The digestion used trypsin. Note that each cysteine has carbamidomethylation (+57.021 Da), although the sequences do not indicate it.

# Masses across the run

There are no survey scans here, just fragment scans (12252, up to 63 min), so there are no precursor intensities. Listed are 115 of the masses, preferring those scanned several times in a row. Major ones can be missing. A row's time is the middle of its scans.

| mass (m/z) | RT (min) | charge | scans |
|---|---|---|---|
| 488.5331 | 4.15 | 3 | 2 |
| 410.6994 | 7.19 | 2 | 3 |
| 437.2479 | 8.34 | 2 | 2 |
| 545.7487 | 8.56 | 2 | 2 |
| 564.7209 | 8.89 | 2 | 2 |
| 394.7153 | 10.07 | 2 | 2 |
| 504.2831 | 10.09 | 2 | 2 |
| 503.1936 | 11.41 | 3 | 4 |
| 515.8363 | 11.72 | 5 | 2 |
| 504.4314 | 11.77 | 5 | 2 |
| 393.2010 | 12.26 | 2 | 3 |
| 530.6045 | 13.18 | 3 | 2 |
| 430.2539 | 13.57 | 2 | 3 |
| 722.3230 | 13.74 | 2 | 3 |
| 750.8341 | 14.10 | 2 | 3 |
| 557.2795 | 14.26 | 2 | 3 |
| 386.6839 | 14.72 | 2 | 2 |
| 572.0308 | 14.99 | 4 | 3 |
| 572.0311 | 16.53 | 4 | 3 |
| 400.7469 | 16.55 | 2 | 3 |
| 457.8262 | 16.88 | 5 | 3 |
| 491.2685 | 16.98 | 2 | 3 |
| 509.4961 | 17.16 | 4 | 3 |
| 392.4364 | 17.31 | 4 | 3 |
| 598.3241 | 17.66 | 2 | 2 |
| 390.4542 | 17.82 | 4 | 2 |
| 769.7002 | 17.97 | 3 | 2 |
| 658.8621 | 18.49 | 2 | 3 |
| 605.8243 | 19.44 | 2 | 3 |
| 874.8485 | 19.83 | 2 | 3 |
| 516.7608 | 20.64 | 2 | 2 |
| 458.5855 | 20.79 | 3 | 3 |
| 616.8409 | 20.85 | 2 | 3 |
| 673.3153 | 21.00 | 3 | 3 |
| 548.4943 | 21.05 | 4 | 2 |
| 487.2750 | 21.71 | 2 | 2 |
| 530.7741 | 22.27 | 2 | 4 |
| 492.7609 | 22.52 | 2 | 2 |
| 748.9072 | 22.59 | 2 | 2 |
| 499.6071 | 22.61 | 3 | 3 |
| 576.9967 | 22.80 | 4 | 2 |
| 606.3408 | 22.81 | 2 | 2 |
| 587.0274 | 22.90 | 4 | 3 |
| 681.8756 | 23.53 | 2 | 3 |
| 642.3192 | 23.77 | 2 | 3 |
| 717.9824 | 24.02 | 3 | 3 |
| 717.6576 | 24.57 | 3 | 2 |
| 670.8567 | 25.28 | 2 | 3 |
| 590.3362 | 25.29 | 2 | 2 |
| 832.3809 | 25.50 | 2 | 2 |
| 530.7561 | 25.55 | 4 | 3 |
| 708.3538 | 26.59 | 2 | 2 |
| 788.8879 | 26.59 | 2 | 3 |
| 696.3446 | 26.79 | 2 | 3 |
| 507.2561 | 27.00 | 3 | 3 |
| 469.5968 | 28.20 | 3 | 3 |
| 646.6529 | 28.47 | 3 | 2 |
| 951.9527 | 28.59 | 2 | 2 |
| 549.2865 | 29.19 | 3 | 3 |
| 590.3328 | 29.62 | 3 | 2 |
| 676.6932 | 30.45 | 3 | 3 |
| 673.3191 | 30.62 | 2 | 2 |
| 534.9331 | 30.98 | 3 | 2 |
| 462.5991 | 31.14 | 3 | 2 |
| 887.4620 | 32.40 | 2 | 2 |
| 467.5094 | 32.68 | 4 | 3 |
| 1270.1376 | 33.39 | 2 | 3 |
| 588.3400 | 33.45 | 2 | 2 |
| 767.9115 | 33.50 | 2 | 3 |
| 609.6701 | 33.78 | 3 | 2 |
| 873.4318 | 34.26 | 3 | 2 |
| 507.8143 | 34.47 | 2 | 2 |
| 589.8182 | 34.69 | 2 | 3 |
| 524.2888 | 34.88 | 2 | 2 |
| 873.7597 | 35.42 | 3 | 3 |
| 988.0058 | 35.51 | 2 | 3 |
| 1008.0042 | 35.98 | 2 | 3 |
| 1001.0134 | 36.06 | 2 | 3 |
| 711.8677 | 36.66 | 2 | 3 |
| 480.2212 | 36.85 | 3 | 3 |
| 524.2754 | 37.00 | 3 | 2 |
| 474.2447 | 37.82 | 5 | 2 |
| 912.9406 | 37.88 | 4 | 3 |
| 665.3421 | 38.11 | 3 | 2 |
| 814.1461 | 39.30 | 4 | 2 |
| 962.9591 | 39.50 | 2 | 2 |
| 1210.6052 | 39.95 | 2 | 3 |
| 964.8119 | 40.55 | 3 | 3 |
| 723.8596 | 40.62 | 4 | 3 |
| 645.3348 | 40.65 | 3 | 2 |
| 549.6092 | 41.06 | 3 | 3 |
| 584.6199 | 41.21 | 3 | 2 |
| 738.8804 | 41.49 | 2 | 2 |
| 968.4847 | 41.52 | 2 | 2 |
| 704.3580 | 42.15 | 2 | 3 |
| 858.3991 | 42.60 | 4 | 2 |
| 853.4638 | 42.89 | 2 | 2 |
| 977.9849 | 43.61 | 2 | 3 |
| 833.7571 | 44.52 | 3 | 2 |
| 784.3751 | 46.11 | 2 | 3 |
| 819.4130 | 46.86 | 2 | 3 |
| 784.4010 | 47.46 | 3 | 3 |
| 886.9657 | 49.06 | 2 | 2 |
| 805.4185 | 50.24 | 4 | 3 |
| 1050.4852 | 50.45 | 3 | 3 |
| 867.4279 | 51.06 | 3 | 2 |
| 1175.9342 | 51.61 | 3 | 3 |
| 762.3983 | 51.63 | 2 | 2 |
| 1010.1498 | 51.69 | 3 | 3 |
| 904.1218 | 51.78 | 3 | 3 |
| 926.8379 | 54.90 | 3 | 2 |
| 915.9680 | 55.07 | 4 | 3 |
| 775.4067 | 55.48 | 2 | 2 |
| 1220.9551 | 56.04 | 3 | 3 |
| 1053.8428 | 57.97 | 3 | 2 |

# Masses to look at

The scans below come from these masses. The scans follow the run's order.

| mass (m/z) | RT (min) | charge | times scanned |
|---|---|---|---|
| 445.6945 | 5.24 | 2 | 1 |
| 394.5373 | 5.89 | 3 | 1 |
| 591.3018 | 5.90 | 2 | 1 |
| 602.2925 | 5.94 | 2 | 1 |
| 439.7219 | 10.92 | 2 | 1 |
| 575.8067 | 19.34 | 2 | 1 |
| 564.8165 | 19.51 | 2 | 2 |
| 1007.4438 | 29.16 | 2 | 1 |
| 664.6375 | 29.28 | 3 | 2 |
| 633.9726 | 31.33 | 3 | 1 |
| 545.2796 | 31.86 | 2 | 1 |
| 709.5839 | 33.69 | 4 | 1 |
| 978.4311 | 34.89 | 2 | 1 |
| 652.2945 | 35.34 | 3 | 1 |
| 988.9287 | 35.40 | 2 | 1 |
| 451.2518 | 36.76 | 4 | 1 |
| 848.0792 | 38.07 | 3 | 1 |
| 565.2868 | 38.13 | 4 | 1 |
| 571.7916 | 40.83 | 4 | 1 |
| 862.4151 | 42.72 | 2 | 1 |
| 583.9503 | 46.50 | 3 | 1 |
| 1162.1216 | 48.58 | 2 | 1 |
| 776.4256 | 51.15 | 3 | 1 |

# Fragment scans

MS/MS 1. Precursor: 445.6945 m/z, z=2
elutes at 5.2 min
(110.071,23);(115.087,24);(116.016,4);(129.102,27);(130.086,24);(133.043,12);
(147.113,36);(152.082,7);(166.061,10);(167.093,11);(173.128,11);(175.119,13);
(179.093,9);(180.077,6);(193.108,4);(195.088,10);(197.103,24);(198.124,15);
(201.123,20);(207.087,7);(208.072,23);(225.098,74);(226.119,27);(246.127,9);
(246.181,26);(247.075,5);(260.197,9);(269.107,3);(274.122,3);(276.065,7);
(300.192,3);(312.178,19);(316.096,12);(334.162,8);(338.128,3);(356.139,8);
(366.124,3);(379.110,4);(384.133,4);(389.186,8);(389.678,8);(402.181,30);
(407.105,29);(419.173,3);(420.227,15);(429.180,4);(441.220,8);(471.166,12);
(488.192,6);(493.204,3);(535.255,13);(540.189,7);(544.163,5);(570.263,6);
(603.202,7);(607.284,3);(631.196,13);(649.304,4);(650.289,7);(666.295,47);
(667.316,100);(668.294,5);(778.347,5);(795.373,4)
Ranking:
1. SHMDCIK: 0.99
Peak assignments: {"immonium H": 110.071, "y_1-18": 129.102, "y_1-17": 130.086, "immonium C(cam)": 133.043, "y_1": 147.113, "a_2": 197.103, "b_2-18": 207.087, "b_2": 225.098, "y_2": 260.197, "b_3-18": 338.128, "b_3": 356.139, "int(HMD)": 384.133, "y_6^2": 402.181, "int(MDC)": 407.105, "y_3": 420.227, "b_4": 471.166, "y_4": 535.255, "int(HMDC)": 544.163, "a_5": 603.202, "b_5": 631.196, "y_5": 666.295}

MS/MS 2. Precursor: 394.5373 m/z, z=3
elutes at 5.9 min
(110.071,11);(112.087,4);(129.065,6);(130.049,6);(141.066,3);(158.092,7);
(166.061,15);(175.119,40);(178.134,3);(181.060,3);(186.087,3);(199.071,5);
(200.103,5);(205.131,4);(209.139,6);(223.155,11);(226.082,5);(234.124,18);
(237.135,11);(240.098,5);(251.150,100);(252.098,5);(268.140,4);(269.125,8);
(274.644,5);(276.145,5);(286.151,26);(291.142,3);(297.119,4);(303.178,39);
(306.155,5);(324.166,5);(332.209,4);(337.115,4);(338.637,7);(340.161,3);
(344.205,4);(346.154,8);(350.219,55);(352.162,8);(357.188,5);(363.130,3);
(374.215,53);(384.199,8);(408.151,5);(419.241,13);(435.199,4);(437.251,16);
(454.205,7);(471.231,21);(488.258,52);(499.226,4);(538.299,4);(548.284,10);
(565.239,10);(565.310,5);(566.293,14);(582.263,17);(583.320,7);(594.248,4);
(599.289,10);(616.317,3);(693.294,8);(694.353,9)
Ranking:
1. LHVSEQNAQR: 0.99
Peak assignments: {"immonium H": 110.071, "immonium R-17": 112.087, "y_1-17": 158.092, "y_1": 175.119, "int(NA)": 186.087, "int(AQ)": 200.103, "int(HV-28)": 209.139, "a_2": 223.155, "int(HV)": 237.135, "b_2": 251.150, "b_5-18^2": 274.644, "y_2-17": 286.151, "y_2": 303.178, "int(HVS-18)": 306.155, "int(HVS)": 324.166, "b_3-18": 332.209, "b_3": 350.219, "y_3-17": 357.188, "y_3": 374.215, "b_4-18": 419.241, "b_4": 437.251, "y_4-17": 471.231, "y_4": 488.258, "a_5": 538.299, "b_5-18": 548.284, "b_5": 566.293, "y_5-17": 599.289, "y_5": 616.317, "b_6": 694.353}

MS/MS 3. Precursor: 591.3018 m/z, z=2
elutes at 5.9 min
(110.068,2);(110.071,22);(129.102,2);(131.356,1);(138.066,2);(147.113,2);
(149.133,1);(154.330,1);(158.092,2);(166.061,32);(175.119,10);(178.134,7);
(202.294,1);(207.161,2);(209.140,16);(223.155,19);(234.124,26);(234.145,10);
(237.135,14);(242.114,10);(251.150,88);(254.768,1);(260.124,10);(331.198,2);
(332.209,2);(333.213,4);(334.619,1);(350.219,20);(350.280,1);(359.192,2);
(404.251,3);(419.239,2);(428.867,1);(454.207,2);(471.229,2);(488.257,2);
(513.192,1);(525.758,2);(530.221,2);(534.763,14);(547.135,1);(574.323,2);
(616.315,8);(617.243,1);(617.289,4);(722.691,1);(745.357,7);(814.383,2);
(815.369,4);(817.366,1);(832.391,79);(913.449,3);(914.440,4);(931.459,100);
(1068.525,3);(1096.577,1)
The same neutral mass as scan 2, at another charge and at about the same time. The peaks in common include scan 2's b_2, b_3, y_1, y_4 and y_5.
Ranking:
1. LHVSEQNAQR: 0.90
Peak assignments: {"immonium H": 110.071, "y_1-17": 158.092, "y_1": 175.119, "int(HV-28)": 209.140, "a_2": 223.155, "int(HV)": 237.135, "b_2": 251.150, "b_3-18": 332.209, "b_3": 350.219, "b_4-18": 419.239, "y_4-17": 471.229, "y_4": 488.257, "y_9-18^2": 525.758, "y_9^2": 534.763, "y_5": 616.315, "y_6": 745.357, "y_7-18": 814.383, "y_7-17": 815.369, "y_7": 832.391, "y_8-18": 913.449, "y_8-17": 914.440, "y_8": 931.459, "y_9": 1068.525}

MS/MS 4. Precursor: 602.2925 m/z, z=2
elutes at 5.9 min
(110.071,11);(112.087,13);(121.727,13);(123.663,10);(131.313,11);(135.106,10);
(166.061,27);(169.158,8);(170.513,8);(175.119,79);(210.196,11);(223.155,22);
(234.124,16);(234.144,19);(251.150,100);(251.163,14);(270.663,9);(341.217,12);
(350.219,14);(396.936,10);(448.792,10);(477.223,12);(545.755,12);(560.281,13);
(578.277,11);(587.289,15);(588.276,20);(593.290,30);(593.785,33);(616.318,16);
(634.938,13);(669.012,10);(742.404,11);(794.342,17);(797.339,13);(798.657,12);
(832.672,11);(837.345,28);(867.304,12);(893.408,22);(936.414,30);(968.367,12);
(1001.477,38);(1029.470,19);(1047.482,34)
Against scan 2, this peptide measures about 21.98 Da heavier. Shared peaks include scan 2's b_2, b_3, y_1 and y_5. Shifted by that mass: that scan's b_5 to 588.276.
Ranking:
1. LHVSEQNAQR with a sodium ion in place of a proton (+21.982 Da); the site is not settled: 0.90
Peak assignments: {"immonium H": 110.071, "immonium R-17": 112.087, "y_1": 175.119, "a_2": 223.155, "b_2": 251.150, "b_3": 350.219, "y_8^2": 477.223, "y_9^2": 545.755, "a_5": 560.281, "b_5": 588.276, "parent-18^2": 593.290, "parent-17^2": 593.785, "y_5": 616.318, "y_7-17": 837.345, "y_8-17": 936.414, "a_9": 1001.477, "b_9": 1029.470}

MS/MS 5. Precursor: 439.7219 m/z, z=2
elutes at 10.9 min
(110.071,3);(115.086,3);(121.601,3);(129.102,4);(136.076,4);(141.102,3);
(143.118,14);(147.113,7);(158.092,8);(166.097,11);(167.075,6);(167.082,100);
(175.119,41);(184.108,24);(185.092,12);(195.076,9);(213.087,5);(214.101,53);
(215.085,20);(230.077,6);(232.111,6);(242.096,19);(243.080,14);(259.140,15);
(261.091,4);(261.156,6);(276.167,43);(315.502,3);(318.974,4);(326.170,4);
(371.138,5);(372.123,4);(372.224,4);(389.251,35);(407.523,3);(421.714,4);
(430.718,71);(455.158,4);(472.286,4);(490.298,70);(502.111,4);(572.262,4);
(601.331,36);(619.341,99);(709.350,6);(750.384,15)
Ranking:
1. QMETLTR: 0.99
Peak assignments: {"y_1-17": 158.092, "y_1": 175.119, "a_2": 232.111, "b_2-18": 242.096, "b_2-17": 243.080, "y_2-17": 259.140, "int(ME)": 261.091, "y_2": 276.167, "b_3-18": 371.138, "b_3-17": 372.123, "y_3-17": 372.224, "y_3": 389.251, "parent-18^2": 430.718, "y_4-18": 472.286, "y_4": 490.298, "y_5-18": 601.331, "y_5": 619.341, "y_6": 750.384}

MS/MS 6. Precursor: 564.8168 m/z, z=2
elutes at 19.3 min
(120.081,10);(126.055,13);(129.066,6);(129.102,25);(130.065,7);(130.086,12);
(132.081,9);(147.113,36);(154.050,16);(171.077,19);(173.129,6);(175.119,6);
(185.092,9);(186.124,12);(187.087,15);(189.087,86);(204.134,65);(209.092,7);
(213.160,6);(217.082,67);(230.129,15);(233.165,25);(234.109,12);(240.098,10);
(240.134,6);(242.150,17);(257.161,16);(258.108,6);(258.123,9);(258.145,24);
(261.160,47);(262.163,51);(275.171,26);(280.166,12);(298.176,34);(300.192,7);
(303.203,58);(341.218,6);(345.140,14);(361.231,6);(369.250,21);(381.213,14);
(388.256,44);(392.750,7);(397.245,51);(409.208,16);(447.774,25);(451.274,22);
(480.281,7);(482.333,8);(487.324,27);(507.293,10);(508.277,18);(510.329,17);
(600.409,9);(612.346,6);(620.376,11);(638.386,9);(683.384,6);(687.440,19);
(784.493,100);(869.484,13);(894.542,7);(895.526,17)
Ranking:
1. SEQPSLVIQK: 0.99
Peak assignments: {"y_1-18": 129.102, "y_1-17": 130.086, "y_1": 147.113, "a_2": 189.087, "b_2": 217.082, "y_2-18": 257.161, "y_2-17": 258.145, "y_2": 275.171, "int(PSL-18)": 280.166, "int(PSL)": 298.176, "int(SLV)": 300.192, "int(VIQ)": 341.218, "b_3": 345.140, "y_3": 388.256, "y_7^2": 392.750, "int(PSLV)": 397.245, "y_8-18^2": 447.774, "y_4": 487.324, "int(PSLVI)": 510.329, "y_5": 600.409, "int(PSLVIQ)": 638.386, "y_6": 687.440, "y_7": 784.493, "y_8-18": 894.542, "y_8-17": 895.526}

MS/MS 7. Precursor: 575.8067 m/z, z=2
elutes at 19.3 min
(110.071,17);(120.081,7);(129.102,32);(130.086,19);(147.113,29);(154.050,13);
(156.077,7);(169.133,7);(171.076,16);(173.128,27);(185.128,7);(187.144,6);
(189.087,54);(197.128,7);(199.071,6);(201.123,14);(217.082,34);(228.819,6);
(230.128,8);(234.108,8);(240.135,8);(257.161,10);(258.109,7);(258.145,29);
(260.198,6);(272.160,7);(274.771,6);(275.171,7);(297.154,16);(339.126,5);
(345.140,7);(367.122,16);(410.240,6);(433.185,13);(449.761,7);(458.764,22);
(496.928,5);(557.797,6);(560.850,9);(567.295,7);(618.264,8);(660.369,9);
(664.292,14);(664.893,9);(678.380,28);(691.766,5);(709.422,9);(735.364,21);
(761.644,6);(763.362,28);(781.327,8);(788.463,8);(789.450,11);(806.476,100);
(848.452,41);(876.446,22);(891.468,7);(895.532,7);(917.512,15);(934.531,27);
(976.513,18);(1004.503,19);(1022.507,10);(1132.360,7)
Ranking: none found

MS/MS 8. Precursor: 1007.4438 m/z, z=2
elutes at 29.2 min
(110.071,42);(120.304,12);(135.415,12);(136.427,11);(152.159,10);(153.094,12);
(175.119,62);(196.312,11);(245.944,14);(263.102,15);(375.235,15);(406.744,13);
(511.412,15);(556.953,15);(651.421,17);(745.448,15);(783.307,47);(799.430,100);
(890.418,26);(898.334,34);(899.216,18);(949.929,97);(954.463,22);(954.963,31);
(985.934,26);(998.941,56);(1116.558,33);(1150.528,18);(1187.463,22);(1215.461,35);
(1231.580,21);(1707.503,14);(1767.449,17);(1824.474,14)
Ranking:
1. DFVHFDDTSEPPTETVR and a sodium ion in place of a proton (+21.982 Da), position not fixed by the fragments: 0.40
2. something unlisted: 0.60
Peak assignments: {"immonium H": 110.071, "y_1": 175.119, "b_2": 263.102, "y_3": 375.235, "b_6": 783.307, "y_7": 799.430, "b_7": 898.334, "y_16^2": 949.929, "y_10": 1116.558, "a_10": 1187.463, "b_10": 1215.461, "y_11": 1231.580}

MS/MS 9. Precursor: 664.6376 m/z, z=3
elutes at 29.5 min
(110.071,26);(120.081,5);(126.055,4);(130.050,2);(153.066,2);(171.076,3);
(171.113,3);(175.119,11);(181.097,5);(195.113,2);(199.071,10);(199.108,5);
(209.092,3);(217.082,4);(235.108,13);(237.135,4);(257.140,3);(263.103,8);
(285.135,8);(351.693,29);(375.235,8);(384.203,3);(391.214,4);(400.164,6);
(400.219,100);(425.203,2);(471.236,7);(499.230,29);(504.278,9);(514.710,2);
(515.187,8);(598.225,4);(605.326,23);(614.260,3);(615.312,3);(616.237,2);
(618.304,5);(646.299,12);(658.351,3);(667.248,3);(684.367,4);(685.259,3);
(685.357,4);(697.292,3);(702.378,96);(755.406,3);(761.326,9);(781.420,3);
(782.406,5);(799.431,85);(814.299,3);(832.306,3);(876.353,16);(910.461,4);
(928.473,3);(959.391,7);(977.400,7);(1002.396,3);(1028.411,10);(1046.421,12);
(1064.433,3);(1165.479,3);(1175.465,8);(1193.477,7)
Ranking:
1. DFVHFDDTSEPPTETVR: 0.99
Peak assignments: {"immonium H": 110.071, "immonium F": 120.081, "int(PT-28)": 171.113, "y_1": 175.119, "int(PT-18)": 181.097, "int(PP)": 195.113, "int(DT-18)": 199.071, "int(PT)": 199.108, "int(DT)": 217.082, "a_2": 235.108, "int(VH)": 237.135, "int(HF-28)": 257.140, "b_2": 263.103, "int(HF)": 285.135, "y_6^2": 351.693, "y_3": 375.235, "int(FVH)": 384.203, "y_7-18^2": 391.214, "int(HFD)": 400.164, "y_7^2": 400.219, "int(EPPT)": 425.203, "a_4": 471.236, "b_4": 499.230, "y_4": 504.278, "int(HFDD)": 515.187, "y_5": 605.326, "a_5": 618.304, "b_5": 646.299, "y_6-18": 684.367, "y_6-17": 685.357, "y_6": 702.378, "b_6": 761.326, "y_7-18": 781.420, "y_7-17": 782.406, "y_7": 799.431, "b_7": 876.353, "y_8-18": 910.461, "y_8": 928.473, "b_8-18": 959.391, "b_8": 977.400, "b_9-18": 1046.421, "b_9": 1064.433, "a_10": 1165.479, "b_10-18": 1175.465, "b_10": 1193.477}

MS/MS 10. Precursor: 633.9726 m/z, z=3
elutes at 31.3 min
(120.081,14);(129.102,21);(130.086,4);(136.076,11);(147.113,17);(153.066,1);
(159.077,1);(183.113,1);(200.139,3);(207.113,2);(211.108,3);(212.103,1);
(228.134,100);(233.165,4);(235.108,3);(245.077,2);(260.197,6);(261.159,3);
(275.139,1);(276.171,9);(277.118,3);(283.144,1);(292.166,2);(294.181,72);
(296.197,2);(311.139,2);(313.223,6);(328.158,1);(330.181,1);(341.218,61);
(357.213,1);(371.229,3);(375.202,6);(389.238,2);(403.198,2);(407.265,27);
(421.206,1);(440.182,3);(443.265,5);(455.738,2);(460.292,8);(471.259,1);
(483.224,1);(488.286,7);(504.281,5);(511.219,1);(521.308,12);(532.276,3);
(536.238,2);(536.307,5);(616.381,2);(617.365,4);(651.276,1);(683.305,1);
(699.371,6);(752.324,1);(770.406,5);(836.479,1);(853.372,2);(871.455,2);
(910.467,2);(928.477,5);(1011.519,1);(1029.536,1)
Ranking:
1. YKEDFSTTGTAYFEIK: 0.99
Peak assignments: {"immonium F": 120.081, "y_1-18": 129.102, "y_1-17": 130.086, "immonium Y": 136.076, "y_1": 147.113, "b_3^2": 211.108, "y_2": 260.197, "b_2-17": 275.139, "b_2": 292.166, "y_3-18": 371.229, "y_3": 389.238, "b_3-18": 403.198, "b_3": 421.206, "int(YFE)": 440.182, "y_8-18^2": 455.738, "int(TAYF)": 483.224, "int(AYFE)": 511.219, "b_4": 536.238, "y_4": 536.307, "b_5": 683.305, "y_5": 699.371, "b_6-18": 752.324, "y_6": 770.406, "b_7-18": 853.372, "y_7": 871.455, "y_8-18": 910.467, "y_8": 928.477, "y_9-18": 1011.519}

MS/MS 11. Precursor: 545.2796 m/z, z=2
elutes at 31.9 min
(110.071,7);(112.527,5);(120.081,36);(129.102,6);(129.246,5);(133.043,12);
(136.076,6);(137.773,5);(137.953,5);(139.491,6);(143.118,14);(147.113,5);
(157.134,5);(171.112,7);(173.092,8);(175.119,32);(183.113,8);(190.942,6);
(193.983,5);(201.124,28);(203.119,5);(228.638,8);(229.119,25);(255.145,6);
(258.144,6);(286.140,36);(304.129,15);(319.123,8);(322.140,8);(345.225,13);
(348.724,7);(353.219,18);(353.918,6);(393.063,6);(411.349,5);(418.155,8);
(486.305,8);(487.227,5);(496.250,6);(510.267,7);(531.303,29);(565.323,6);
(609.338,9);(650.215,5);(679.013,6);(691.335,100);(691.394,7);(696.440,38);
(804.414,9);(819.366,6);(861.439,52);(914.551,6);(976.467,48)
Ranking:
1. LDGICWAVR: 0.99
Peak assignments: {"immonium C(cam)": 133.043, "int(GI-28)": 143.118, "int(GI)": 171.112, "y_1": 175.119, "a_2": 201.124, "b_2": 229.119, "a_3": 258.144, "b_3": 286.140, "y_3": 345.225, "int(CWA)": 418.155, "y_4": 531.303, "y_5": 691.335, "y_6": 804.414, "y_7": 861.439, "y_8": 976.467}

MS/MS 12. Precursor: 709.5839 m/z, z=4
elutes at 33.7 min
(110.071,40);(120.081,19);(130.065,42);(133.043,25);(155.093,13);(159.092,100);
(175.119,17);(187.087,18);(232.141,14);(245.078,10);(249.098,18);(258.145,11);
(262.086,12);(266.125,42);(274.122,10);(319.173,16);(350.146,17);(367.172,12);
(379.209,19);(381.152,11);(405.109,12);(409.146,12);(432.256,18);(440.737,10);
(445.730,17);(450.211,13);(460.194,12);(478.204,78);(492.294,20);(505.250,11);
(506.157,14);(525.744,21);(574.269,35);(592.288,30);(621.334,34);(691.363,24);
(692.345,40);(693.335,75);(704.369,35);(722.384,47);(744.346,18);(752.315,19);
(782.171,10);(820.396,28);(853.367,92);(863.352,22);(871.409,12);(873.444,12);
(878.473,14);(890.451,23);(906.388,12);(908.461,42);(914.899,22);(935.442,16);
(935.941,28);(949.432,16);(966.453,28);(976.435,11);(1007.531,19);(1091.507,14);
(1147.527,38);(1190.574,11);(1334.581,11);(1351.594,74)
Ranking:
1. HQLLETWVPDHQPCQICTCLSGR: 0.99
Peak assignments: {"immonium H": 110.071, "immonium C(cam)": 133.043, "immonium W": 159.092, "y_1": 175.119, "y_2": 232.141, "b_2-17": 249.098, "int(LSG)": 258.145, "int(CT)": 262.086, "b_2": 266.125, "int(IC)": 274.122, "y_3": 319.173, "int(PDH)": 350.146, "b_3": 379.209, "int(DHQ)": 381.152, "y_4": 432.256, "b_7-18^2": 445.730, "int(PDHQ)": 478.204, "b_4": 492.294, "y_5": 592.288, "b_5": 621.334, "y_6": 693.335, "b_6-18": 704.369, "b_6": 722.384, "y_7": 853.367, "b_14^2": 871.409, "b_7-18": 890.451, "y_15-17^2": 906.388, "b_7": 908.461, "y_15^2": 914.899, "b_15^2": 935.442, "b_15^2 13C": 935.941, "y_8-17": 949.432, "y_8": 966.453, "b_8": 1007.531, "y_11": 1351.594}

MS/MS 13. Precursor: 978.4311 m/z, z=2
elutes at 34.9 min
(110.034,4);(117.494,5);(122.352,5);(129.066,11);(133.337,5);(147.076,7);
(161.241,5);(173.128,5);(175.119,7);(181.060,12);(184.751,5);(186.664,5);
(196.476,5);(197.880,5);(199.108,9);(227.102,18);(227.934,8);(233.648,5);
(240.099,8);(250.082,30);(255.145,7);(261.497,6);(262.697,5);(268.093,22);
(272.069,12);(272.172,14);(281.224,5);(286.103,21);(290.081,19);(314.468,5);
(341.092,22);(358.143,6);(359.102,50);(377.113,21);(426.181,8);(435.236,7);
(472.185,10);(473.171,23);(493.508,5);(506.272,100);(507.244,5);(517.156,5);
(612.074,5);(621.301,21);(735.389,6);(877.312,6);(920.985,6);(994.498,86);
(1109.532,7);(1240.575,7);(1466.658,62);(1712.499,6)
Ranking:
1. ECSIPEMDPYLN(+0.98)AYPR: 0.99
Peak assignments: {"y_1": 175.119, "int(PE-28)": 199.108, "int(PE)": 227.102, "y_2-17": 255.145, "b_2-18": 272.069, "y_2": 272.172, "b_2": 290.081, "int(PEM)": 358.143, "b_3-18": 359.102, "b_3": 377.113, "y_3": 435.236, "b_4-18": 472.185, "int(PEMD)": 473.171, "y_4": 506.272, "y_5": 621.301, "y_8": 994.498, "y_9": 1109.532, "y_10": 1240.575, "y_12": 1466.658}

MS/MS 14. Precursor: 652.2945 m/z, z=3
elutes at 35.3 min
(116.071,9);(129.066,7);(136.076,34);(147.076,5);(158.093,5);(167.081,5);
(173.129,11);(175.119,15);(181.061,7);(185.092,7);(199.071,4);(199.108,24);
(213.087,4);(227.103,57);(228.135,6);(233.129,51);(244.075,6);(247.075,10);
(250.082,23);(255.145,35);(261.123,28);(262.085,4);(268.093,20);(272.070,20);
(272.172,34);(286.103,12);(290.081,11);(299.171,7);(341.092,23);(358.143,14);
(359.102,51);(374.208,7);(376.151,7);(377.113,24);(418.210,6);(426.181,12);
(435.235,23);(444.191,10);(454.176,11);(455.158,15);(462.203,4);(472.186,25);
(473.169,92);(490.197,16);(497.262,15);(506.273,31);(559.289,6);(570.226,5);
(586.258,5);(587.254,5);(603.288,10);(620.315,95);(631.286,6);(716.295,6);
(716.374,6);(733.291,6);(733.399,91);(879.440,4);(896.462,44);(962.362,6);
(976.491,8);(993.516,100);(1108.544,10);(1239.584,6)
Against scan 13, the neutral mass is about 0.99 Da lighter. The peaks in common include scan 13's b_2, b_3, y_1, y_2, y_3 and y_4. Moved by the same mass: that scan's y_5 to 620.315, y_8 to 993.516, y_9 to 1108.544, y_10 to 1239.584.
Ranking:
1. ECSIPEMDPYLNAYPR: 0.99
Peak assignments: {"immonium Y": 136.076, "y_1-17": 158.093, "y_1": 175.119, "int(DP-28)": 185.092, "int(PE-28)": 199.108, "int(DP)": 213.087, "int(PE)": 227.103, "int(LN)": 228.135, "int(PY-28)": 233.129, "int(MD)": 247.075, "y_2-17": 255.145, "int(PY)": 261.123, "a_2": 262.085, "b_2-18": 272.070, "y_2": 272.172, "b_2": 290.081, "int(LNA)": 299.171, "int(PEM)": 358.143, "b_3-18": 359.102, "int(PYL)": 374.208, "int(DPY)": 376.151, "b_3": 377.113, "y_3-17": 418.210, "y_3": 435.235, "a_4": 462.203, "b_4-18": 472.186, "int(PEMD)": 473.169, "b_4": 490.197, "y_8^2": 497.262, "y_4": 506.273, "int(PYLNA)": 559.289, "int(PEMDP)": 570.226, "b_5": 587.254, "y_5-17": 603.288, "y_5": 620.315, "b_6": 716.295, "y_6-17": 716.374, "int(PEMDPY)": 733.291, "y_6": 733.399, "y_7-17": 879.440, "y_7": 896.462, "b_8": 962.362, "y_8-17": 976.491, "y_8": 993.516, "y_9": 1108.544, "y_10": 1239.584}

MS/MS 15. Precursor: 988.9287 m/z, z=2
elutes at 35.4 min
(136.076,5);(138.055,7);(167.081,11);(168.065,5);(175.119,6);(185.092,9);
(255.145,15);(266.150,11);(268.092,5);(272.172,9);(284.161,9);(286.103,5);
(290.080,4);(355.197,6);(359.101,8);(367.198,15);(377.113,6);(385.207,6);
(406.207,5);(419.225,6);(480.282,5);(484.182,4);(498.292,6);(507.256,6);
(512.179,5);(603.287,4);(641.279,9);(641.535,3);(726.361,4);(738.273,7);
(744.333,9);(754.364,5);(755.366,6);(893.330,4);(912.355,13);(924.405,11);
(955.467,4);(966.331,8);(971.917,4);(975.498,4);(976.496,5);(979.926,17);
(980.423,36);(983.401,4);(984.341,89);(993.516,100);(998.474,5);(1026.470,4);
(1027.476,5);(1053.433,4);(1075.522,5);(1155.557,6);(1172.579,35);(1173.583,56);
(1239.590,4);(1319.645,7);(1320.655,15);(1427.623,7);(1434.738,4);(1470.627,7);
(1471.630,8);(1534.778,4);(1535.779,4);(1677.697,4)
Against scan 14, the neutral mass is about 21.98 Da heavier. Recurring here: that scan's b_2, b_3, y_1, y_2, y_8 and y_10. Shifted by that mass: scan 14's b_6 to 738.273, b_8 to 984.341.
Ranking:
1. ECSIPEMDPYLNAYPR, carrying a sodium ion in place of a proton (+21.982 Da) at an undetermined site: 0.90
Peak assignments: {"immonium Y": 136.076, "y_1": 175.119, "y_2-17": 255.145, "y_2": 272.172, "b_2": 290.080, "b_3-18": 359.101, "b_3": 377.113, "y_5-17": 603.287, "b_6": 738.273, "y_12^2": 744.333, "y_15^2": 924.405, "b_8-18": 966.331, "y_8-17": 976.496, "parent-18^2": 979.926, "parent-17^2": 980.423, "b_8": 984.341, "y_8": 993.516, "y_10": 1239.590, "y_12-17": 1470.627, "y_12-17 13C": 1471.630}

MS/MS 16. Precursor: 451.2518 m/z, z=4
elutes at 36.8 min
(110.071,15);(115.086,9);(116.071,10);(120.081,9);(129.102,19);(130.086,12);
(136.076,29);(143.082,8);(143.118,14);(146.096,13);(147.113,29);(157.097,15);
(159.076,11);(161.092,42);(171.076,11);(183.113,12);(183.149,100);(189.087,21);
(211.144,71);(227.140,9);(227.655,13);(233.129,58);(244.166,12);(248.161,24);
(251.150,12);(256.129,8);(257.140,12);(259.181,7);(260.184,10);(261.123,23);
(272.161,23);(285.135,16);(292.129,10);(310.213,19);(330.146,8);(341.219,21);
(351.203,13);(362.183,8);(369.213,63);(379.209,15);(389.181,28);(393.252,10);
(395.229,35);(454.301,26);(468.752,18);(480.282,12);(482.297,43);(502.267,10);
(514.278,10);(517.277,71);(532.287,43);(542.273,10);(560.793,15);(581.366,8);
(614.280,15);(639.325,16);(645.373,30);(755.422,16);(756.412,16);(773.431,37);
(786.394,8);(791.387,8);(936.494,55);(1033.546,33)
Ranking:
1. TGIPIVTSPYQIHFTK: 0.99
Peak assignments: {"immonium H": 110.071, "y_2-17^2": 116.071, "immonium F": 120.081, "y_1-18": 129.102, "y_1-17": 130.086, "immonium Y": 136.076, "y_1": 147.113, "b_2": 159.076, "int(TS-28)": 161.092, "int(TS-18)": 171.076, "int(IP-28)": 183.149, "int(TS)": 189.087, "int(IP)": 211.144, "int(PY-28)": 233.129, "a_3": 244.166, "y_2": 248.161, "int(IH)": 251.150, "int(HF-28)": 257.140, "int(PY)": 261.123, "b_3": 272.161, "int(HF)": 285.135, "int(YQ)": 292.129, "int(PIV)": 310.213, "a_4": 341.219, "b_4-18": 351.203, "b_4": 369.213, "int(QIH)": 379.209, "int(PYQ)": 389.181, "y_3": 395.229, "a_5": 454.301, "y_7^2": 468.752, "b_5": 482.297, "int(PYQI)": 502.267, "y_4-18": 514.278, "y_8^2": 517.277, "y_4": 532.287, "int(YQIH)": 542.273, "y_9^2": 560.793, "b_6": 581.366, "int(PYQIH)": 639.325, "y_5": 645.373, "y_6-18": 755.422, "y_6": 773.431, "int(PYQIHF)": 786.394, "y_7": 936.494, "y_8": 1033.546}

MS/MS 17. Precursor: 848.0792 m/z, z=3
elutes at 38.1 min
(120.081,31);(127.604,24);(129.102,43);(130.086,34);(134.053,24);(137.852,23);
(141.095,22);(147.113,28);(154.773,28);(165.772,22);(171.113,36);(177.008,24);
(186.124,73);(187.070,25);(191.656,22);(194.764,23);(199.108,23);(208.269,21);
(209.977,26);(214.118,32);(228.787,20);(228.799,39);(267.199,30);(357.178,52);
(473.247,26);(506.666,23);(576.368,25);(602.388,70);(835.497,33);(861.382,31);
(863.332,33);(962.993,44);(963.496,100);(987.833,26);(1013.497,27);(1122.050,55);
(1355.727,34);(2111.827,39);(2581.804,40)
Ranking:
1. ADIGCTPGSGRN(+0.98)YAGVFTDAGLTLK: 0.80
2. something unlisted: 0.20
Peak assignments: {"immonium F": 120.081, "y_1-18": 129.102, "y_1-17": 130.086, "y_1": 147.113, "b_2": 187.070, "b_4": 357.178, "y_6": 602.388, "y_19^2": 962.993, "y_19^2 13C": 963.496, "y_22^2": 1122.050, "y_13": 1355.727}

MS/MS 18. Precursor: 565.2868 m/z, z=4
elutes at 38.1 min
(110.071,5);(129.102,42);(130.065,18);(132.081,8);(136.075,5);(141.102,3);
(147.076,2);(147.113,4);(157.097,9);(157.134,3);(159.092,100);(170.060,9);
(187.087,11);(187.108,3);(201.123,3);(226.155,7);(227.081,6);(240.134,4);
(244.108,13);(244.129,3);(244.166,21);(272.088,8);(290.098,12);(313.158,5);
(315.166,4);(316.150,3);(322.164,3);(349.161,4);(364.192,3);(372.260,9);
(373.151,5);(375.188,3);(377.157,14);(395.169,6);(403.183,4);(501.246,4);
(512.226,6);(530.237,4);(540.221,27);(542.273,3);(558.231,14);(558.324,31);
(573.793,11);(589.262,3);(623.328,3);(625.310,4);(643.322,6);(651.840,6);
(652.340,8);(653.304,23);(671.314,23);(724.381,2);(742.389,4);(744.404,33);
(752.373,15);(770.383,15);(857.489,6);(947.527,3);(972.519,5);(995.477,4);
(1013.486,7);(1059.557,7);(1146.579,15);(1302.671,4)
Ranking:
1. EGAHYLVWGVSSDLWGEKPK: 0.99
Peak assignments: {"immonium H": 110.071, "y_1-18": 129.102, "immonium Y": 136.075, "y_1": 147.113, "int(GV)": 157.097, "immonium W": 159.092, "int(VS)": 187.108, "y_2-18": 226.155, "int(WG)": 244.108, "int(GVS)": 244.129, "y_2": 244.166, "int(SSD-18)": 272.088, "int(SSD)": 290.098, "int(GEK)": 315.166, "int(SDL)": 316.150, "y_6-17^2": 364.192, "y_3": 372.260, "int(WGE)": 373.151, "b_4-18": 377.157, "b_4": 395.169, "int(SSDL)": 403.183, "int(WGEK)": 501.246, "a_5": 530.237, "b_5-18": 540.221, "b_5": 558.231, "y_5": 558.324, "y_10^2": 573.793, "y_11^2": 623.328, "y_12-17^2": 643.322, "y_12^2": 651.840, "y_12^2 13C": 652.340, "b_6-18": 653.304, "b_6": 671.314, "a_7": 742.389, "y_6": 744.404, "b_7-18": 752.373, "b_7": 770.383, "y_7": 857.489, "y_8": 972.519, "b_9-18": 995.477, "b_9": 1013.486, "y_9": 1059.557, "y_10": 1146.579, "y_12": 1302.671}

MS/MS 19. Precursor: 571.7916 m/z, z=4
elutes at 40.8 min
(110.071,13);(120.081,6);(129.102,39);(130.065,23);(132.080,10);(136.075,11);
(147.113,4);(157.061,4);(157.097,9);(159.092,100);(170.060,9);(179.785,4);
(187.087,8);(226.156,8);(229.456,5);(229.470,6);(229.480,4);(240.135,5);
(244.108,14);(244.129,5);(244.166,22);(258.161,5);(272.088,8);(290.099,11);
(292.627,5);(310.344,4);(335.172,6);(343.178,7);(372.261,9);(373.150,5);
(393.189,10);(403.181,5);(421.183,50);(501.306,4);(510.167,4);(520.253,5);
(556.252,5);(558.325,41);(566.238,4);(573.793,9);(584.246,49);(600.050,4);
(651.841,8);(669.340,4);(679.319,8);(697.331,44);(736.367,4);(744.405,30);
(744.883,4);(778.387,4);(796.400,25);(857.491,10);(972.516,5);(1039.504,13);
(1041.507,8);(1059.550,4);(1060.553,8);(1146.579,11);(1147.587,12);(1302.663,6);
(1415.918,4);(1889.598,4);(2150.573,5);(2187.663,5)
Against scan 18, this peptide measures about 26.02 Da heavier. The peaks in common include that scan's y_6, y_7, y_8, y_9, y_10, y_10^2, y_12 and y_12^2. Shifted by that mass: that scan's b_4 to 421.183, b_5 to 584.246, b_6 to 697.331, b_7 to 796.400, b_9 to 1039.504.
Ranking:
1. (+26.02)-EGAHYLVWGVSSDLWGEKPK: 0.90
Peak assignments: {"immonium H": 110.071, "y_1-18": 129.102, "immonium Y": 136.075, "y_1": 147.113, "int(GV)": 157.097, "immonium W": 159.092, "y_2-18": 226.156, "int(WG)": 244.108, "int(GVS)": 244.129, "y_2": 244.166, "int(SSD-18)": 272.088, "int(SSD)": 290.099, "b_5^2": 292.627, "int(VWG)": 343.178, "y_3": 372.261, "int(WGE)": 373.150, "a_4": 393.189, "int(SSDL)": 403.181, "b_4": 421.183, "y_4": 501.306, "b_9^2": 520.253, "a_5": 556.252, "y_5": 558.325, "b_5-18": 566.238, "y_10^2": 573.793, "b_5": 584.246, "y_12^2": 651.841, "a_6": 669.340, "b_6-18": 679.319, "b_6": 697.331, "y_13-17^2": 736.367, "y_6": 744.405, "y_13^2": 744.883, "b_7-18": 778.387, "b_7": 796.400, "y_7": 857.491, "y_8": 972.516, "b_9": 1039.504, "y_9": 1059.550, "y_10": 1146.579, "y_10 13C": 1147.587, "y_12": 1302.663}

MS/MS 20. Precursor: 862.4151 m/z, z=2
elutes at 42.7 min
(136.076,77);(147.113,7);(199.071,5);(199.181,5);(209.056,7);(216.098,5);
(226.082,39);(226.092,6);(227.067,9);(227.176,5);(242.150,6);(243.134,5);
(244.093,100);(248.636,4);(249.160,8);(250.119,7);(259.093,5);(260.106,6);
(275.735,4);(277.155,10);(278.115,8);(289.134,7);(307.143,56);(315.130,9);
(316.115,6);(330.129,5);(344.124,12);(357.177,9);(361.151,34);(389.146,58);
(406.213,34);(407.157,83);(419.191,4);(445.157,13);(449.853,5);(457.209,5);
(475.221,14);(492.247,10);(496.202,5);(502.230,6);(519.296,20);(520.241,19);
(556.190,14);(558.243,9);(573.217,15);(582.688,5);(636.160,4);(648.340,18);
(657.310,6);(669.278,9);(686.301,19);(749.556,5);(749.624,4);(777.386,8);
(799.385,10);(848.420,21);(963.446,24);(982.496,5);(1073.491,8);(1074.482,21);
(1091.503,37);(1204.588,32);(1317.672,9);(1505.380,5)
Ranking:
1. ENYLIQDAEEIVCK: 0.99
Peak assignments: {"immonium Y": 136.076, "y_1": 147.113, "int(LI-28)": 199.181, "a_2": 216.098, "b_2-18": 226.082, "b_2-17": 227.067, "int(LI)": 227.176, "int(IQ)": 242.150, "int(EI)": 243.134, "b_2": 244.093, "int(YL-28)": 249.160, "int(NY-28)": 250.119, "int(EE)": 259.093, "int(VC)": 260.106, "int(YL)": 277.155, "int(NY)": 278.115, "y_2-18": 289.134, "y_2": 307.143, "int(QDA)": 315.130, "int(DAE)": 316.115, "int(AEE)": 330.129, "int(IQD)": 357.177, "b_3-18": 389.146, "y_3": 406.213, "b_3": 407.157, "int(DAEE)": 445.157, "a_4": 492.247, "b_4-18": 502.230, "y_4": 519.296, "b_4": 520.241, "y_5": 648.340, "y_6": 777.386, "y_7": 848.420, "y_8": 963.446, "y_9-18": 1073.491, "y_9-17": 1074.482, "y_9": 1091.503, "y_10": 1204.588, "y_11": 1317.672}

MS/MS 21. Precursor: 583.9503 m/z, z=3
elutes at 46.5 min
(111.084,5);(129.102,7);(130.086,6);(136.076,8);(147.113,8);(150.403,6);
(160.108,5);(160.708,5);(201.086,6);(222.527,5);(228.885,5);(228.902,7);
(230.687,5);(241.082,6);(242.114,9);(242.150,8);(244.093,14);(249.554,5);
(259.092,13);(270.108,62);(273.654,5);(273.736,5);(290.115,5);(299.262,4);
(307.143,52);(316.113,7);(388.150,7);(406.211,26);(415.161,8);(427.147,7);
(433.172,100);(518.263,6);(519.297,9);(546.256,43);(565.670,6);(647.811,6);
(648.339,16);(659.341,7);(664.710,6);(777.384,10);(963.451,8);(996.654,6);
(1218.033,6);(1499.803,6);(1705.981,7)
Against scan 20, this peptide measures about 26.01 Da heavier. The peaks in common include scan 20's y_1, y_2, y_3, y_4, y_5, y_6 and y_8. Moved by the same mass: that scan's b_2 to 270.108, b_3 to 433.172, b_4 to 546.256.
Ranking:
1. (+26.02)-ENYLIQDAEEIVCK: 0.90
Peak assignments: {"y_1-18": 129.102, "y_1-17": 130.086, "immonium Y": 136.076, "y_1": 147.113, "int(AE)": 201.086, "int(EE-18)": 241.082, "a_2": 242.114, "int(IQ)": 242.150, "int(QD)": 244.093, "int(EE)": 259.092, "b_2": 270.108, "y_2-17": 290.115, "y_2": 307.143, "int(DAE)": 316.113, "y_3": 406.211, "b_3-18": 415.161, "b_3": 433.172, "a_4": 518.263, "y_4": 519.297, "b_4": 546.256, "y_5": 648.339, "b_5": 659.341, "y_6": 777.384, "y_8": 963.451}

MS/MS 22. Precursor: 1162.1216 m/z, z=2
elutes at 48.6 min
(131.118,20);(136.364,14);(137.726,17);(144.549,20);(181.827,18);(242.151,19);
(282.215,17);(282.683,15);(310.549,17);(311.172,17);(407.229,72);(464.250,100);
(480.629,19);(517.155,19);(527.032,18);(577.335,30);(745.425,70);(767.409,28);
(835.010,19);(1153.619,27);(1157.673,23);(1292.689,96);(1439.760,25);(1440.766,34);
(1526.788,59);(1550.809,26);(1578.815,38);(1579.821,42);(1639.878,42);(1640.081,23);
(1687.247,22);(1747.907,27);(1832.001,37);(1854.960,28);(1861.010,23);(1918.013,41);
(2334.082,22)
Ranking:
1. LQGGLSQLSFPLSVEPALGPYK with a sodium ion in place of a proton (+21.982 Da); the site is not settled: 0.40
2. something unlisted: 0.60
Peak assignments: {"b_2": 242.151, "y_3": 407.229, "y_4": 464.250, "y_5": 577.335, "y_7": 745.425, "y_12": 1292.689, "y_13": 1439.760, "y_13 13C": 1440.766, "y_14": 1526.788, "b_15": 1578.815, "b_15 13C": 1579.821, "y_15": 1639.878, "y_17": 1854.960}

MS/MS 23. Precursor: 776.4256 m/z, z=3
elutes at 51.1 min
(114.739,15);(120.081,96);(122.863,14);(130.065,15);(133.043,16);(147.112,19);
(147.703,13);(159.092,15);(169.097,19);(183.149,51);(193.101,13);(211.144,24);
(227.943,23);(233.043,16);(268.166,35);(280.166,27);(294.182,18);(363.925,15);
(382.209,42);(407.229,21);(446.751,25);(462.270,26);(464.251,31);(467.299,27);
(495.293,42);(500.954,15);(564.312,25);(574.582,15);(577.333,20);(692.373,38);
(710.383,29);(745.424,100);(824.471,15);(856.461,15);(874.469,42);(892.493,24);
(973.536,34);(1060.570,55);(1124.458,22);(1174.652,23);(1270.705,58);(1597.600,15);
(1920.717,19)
Ranking:
1. (+26.02)-LQGGLSQLSFPLSVEPALGPYK: 0.90
Peak assignments: {"immonium F": 120.081, "y_1": 147.112, "int(PA)": 169.097, "int(PL-28)": 183.149, "int(PL)": 211.144, "b_2": 268.166, "b_4": 382.209, "y_3": 407.229, "y_4": 464.251, "a_5": 467.299, "b_5": 495.293, "b_6-18": 564.312, "y_5": 577.333, "b_7-18": 692.373, "b_7": 710.383, "y_7": 745.424, "y_8-18": 856.461, "y_8": 874.469, "b_9-18": 892.493, "y_9": 973.536, "y_10": 1060.570, "y_12": 1270.705}

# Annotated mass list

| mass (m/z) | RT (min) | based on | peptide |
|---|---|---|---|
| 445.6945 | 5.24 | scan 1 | SHMDCIK |
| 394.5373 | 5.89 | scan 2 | LHVSEQNAQR |
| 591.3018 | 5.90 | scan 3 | LHVSEQNAQR |
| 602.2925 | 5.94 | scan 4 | LHVSEQNAQR and a sodium ion in place of a proton (+21.982 Da), position not fixed by the fragments |
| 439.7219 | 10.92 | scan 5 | QMETLTR |
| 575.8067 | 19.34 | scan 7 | unassigned |
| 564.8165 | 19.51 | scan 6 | SEQPSLVIQK |
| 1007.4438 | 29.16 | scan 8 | DFVHFDDTSEPPTETVR + a sodium ion in place of a proton (+21.982 Da) (site open) (only a guess) |
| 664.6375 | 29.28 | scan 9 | DFVHFDDTSEPPTETVR |
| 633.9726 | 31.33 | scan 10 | YKEDFSTTGTAYFEIK |
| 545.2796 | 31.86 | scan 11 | LDGICWAVR |
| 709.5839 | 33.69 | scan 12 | HQLLETWVPDHQPCQICTCLSGR |
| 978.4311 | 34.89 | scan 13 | ECSIPEMDPYLN(+0.98)AYPR |
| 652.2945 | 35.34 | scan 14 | ECSIPEMDPYLNAYPR |
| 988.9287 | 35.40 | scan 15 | ECSIPEMDPYLNAYPR with a sodium ion in place of a proton (+21.982 Da); the site is not settled |
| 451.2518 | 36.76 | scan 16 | TGIPIVTSPYQIHFTK |
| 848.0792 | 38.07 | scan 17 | ADIGCTPGSGRN(+0.98)YAGVFTDAGLTLK (uncertain) |
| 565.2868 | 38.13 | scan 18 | EGAHYLVWGVSSDLWGEKPK |
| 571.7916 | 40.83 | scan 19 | (+26.02)-EGAHYLVWGVSSDLWGEKPK |
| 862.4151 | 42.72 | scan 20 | ENYLIQDAEEIVCK |
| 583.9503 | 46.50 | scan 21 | (+26.02)-ENYLIQDAEEIVCK |
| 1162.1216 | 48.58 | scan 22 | LQGGLSQLSFPLSVEPALGPYK + a sodium ion in place of a proton (+21.982 Da) (site open) (only a guess) |
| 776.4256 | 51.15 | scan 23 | (+26.02)-LQGGLSQLSFPLSVEPALGPYK |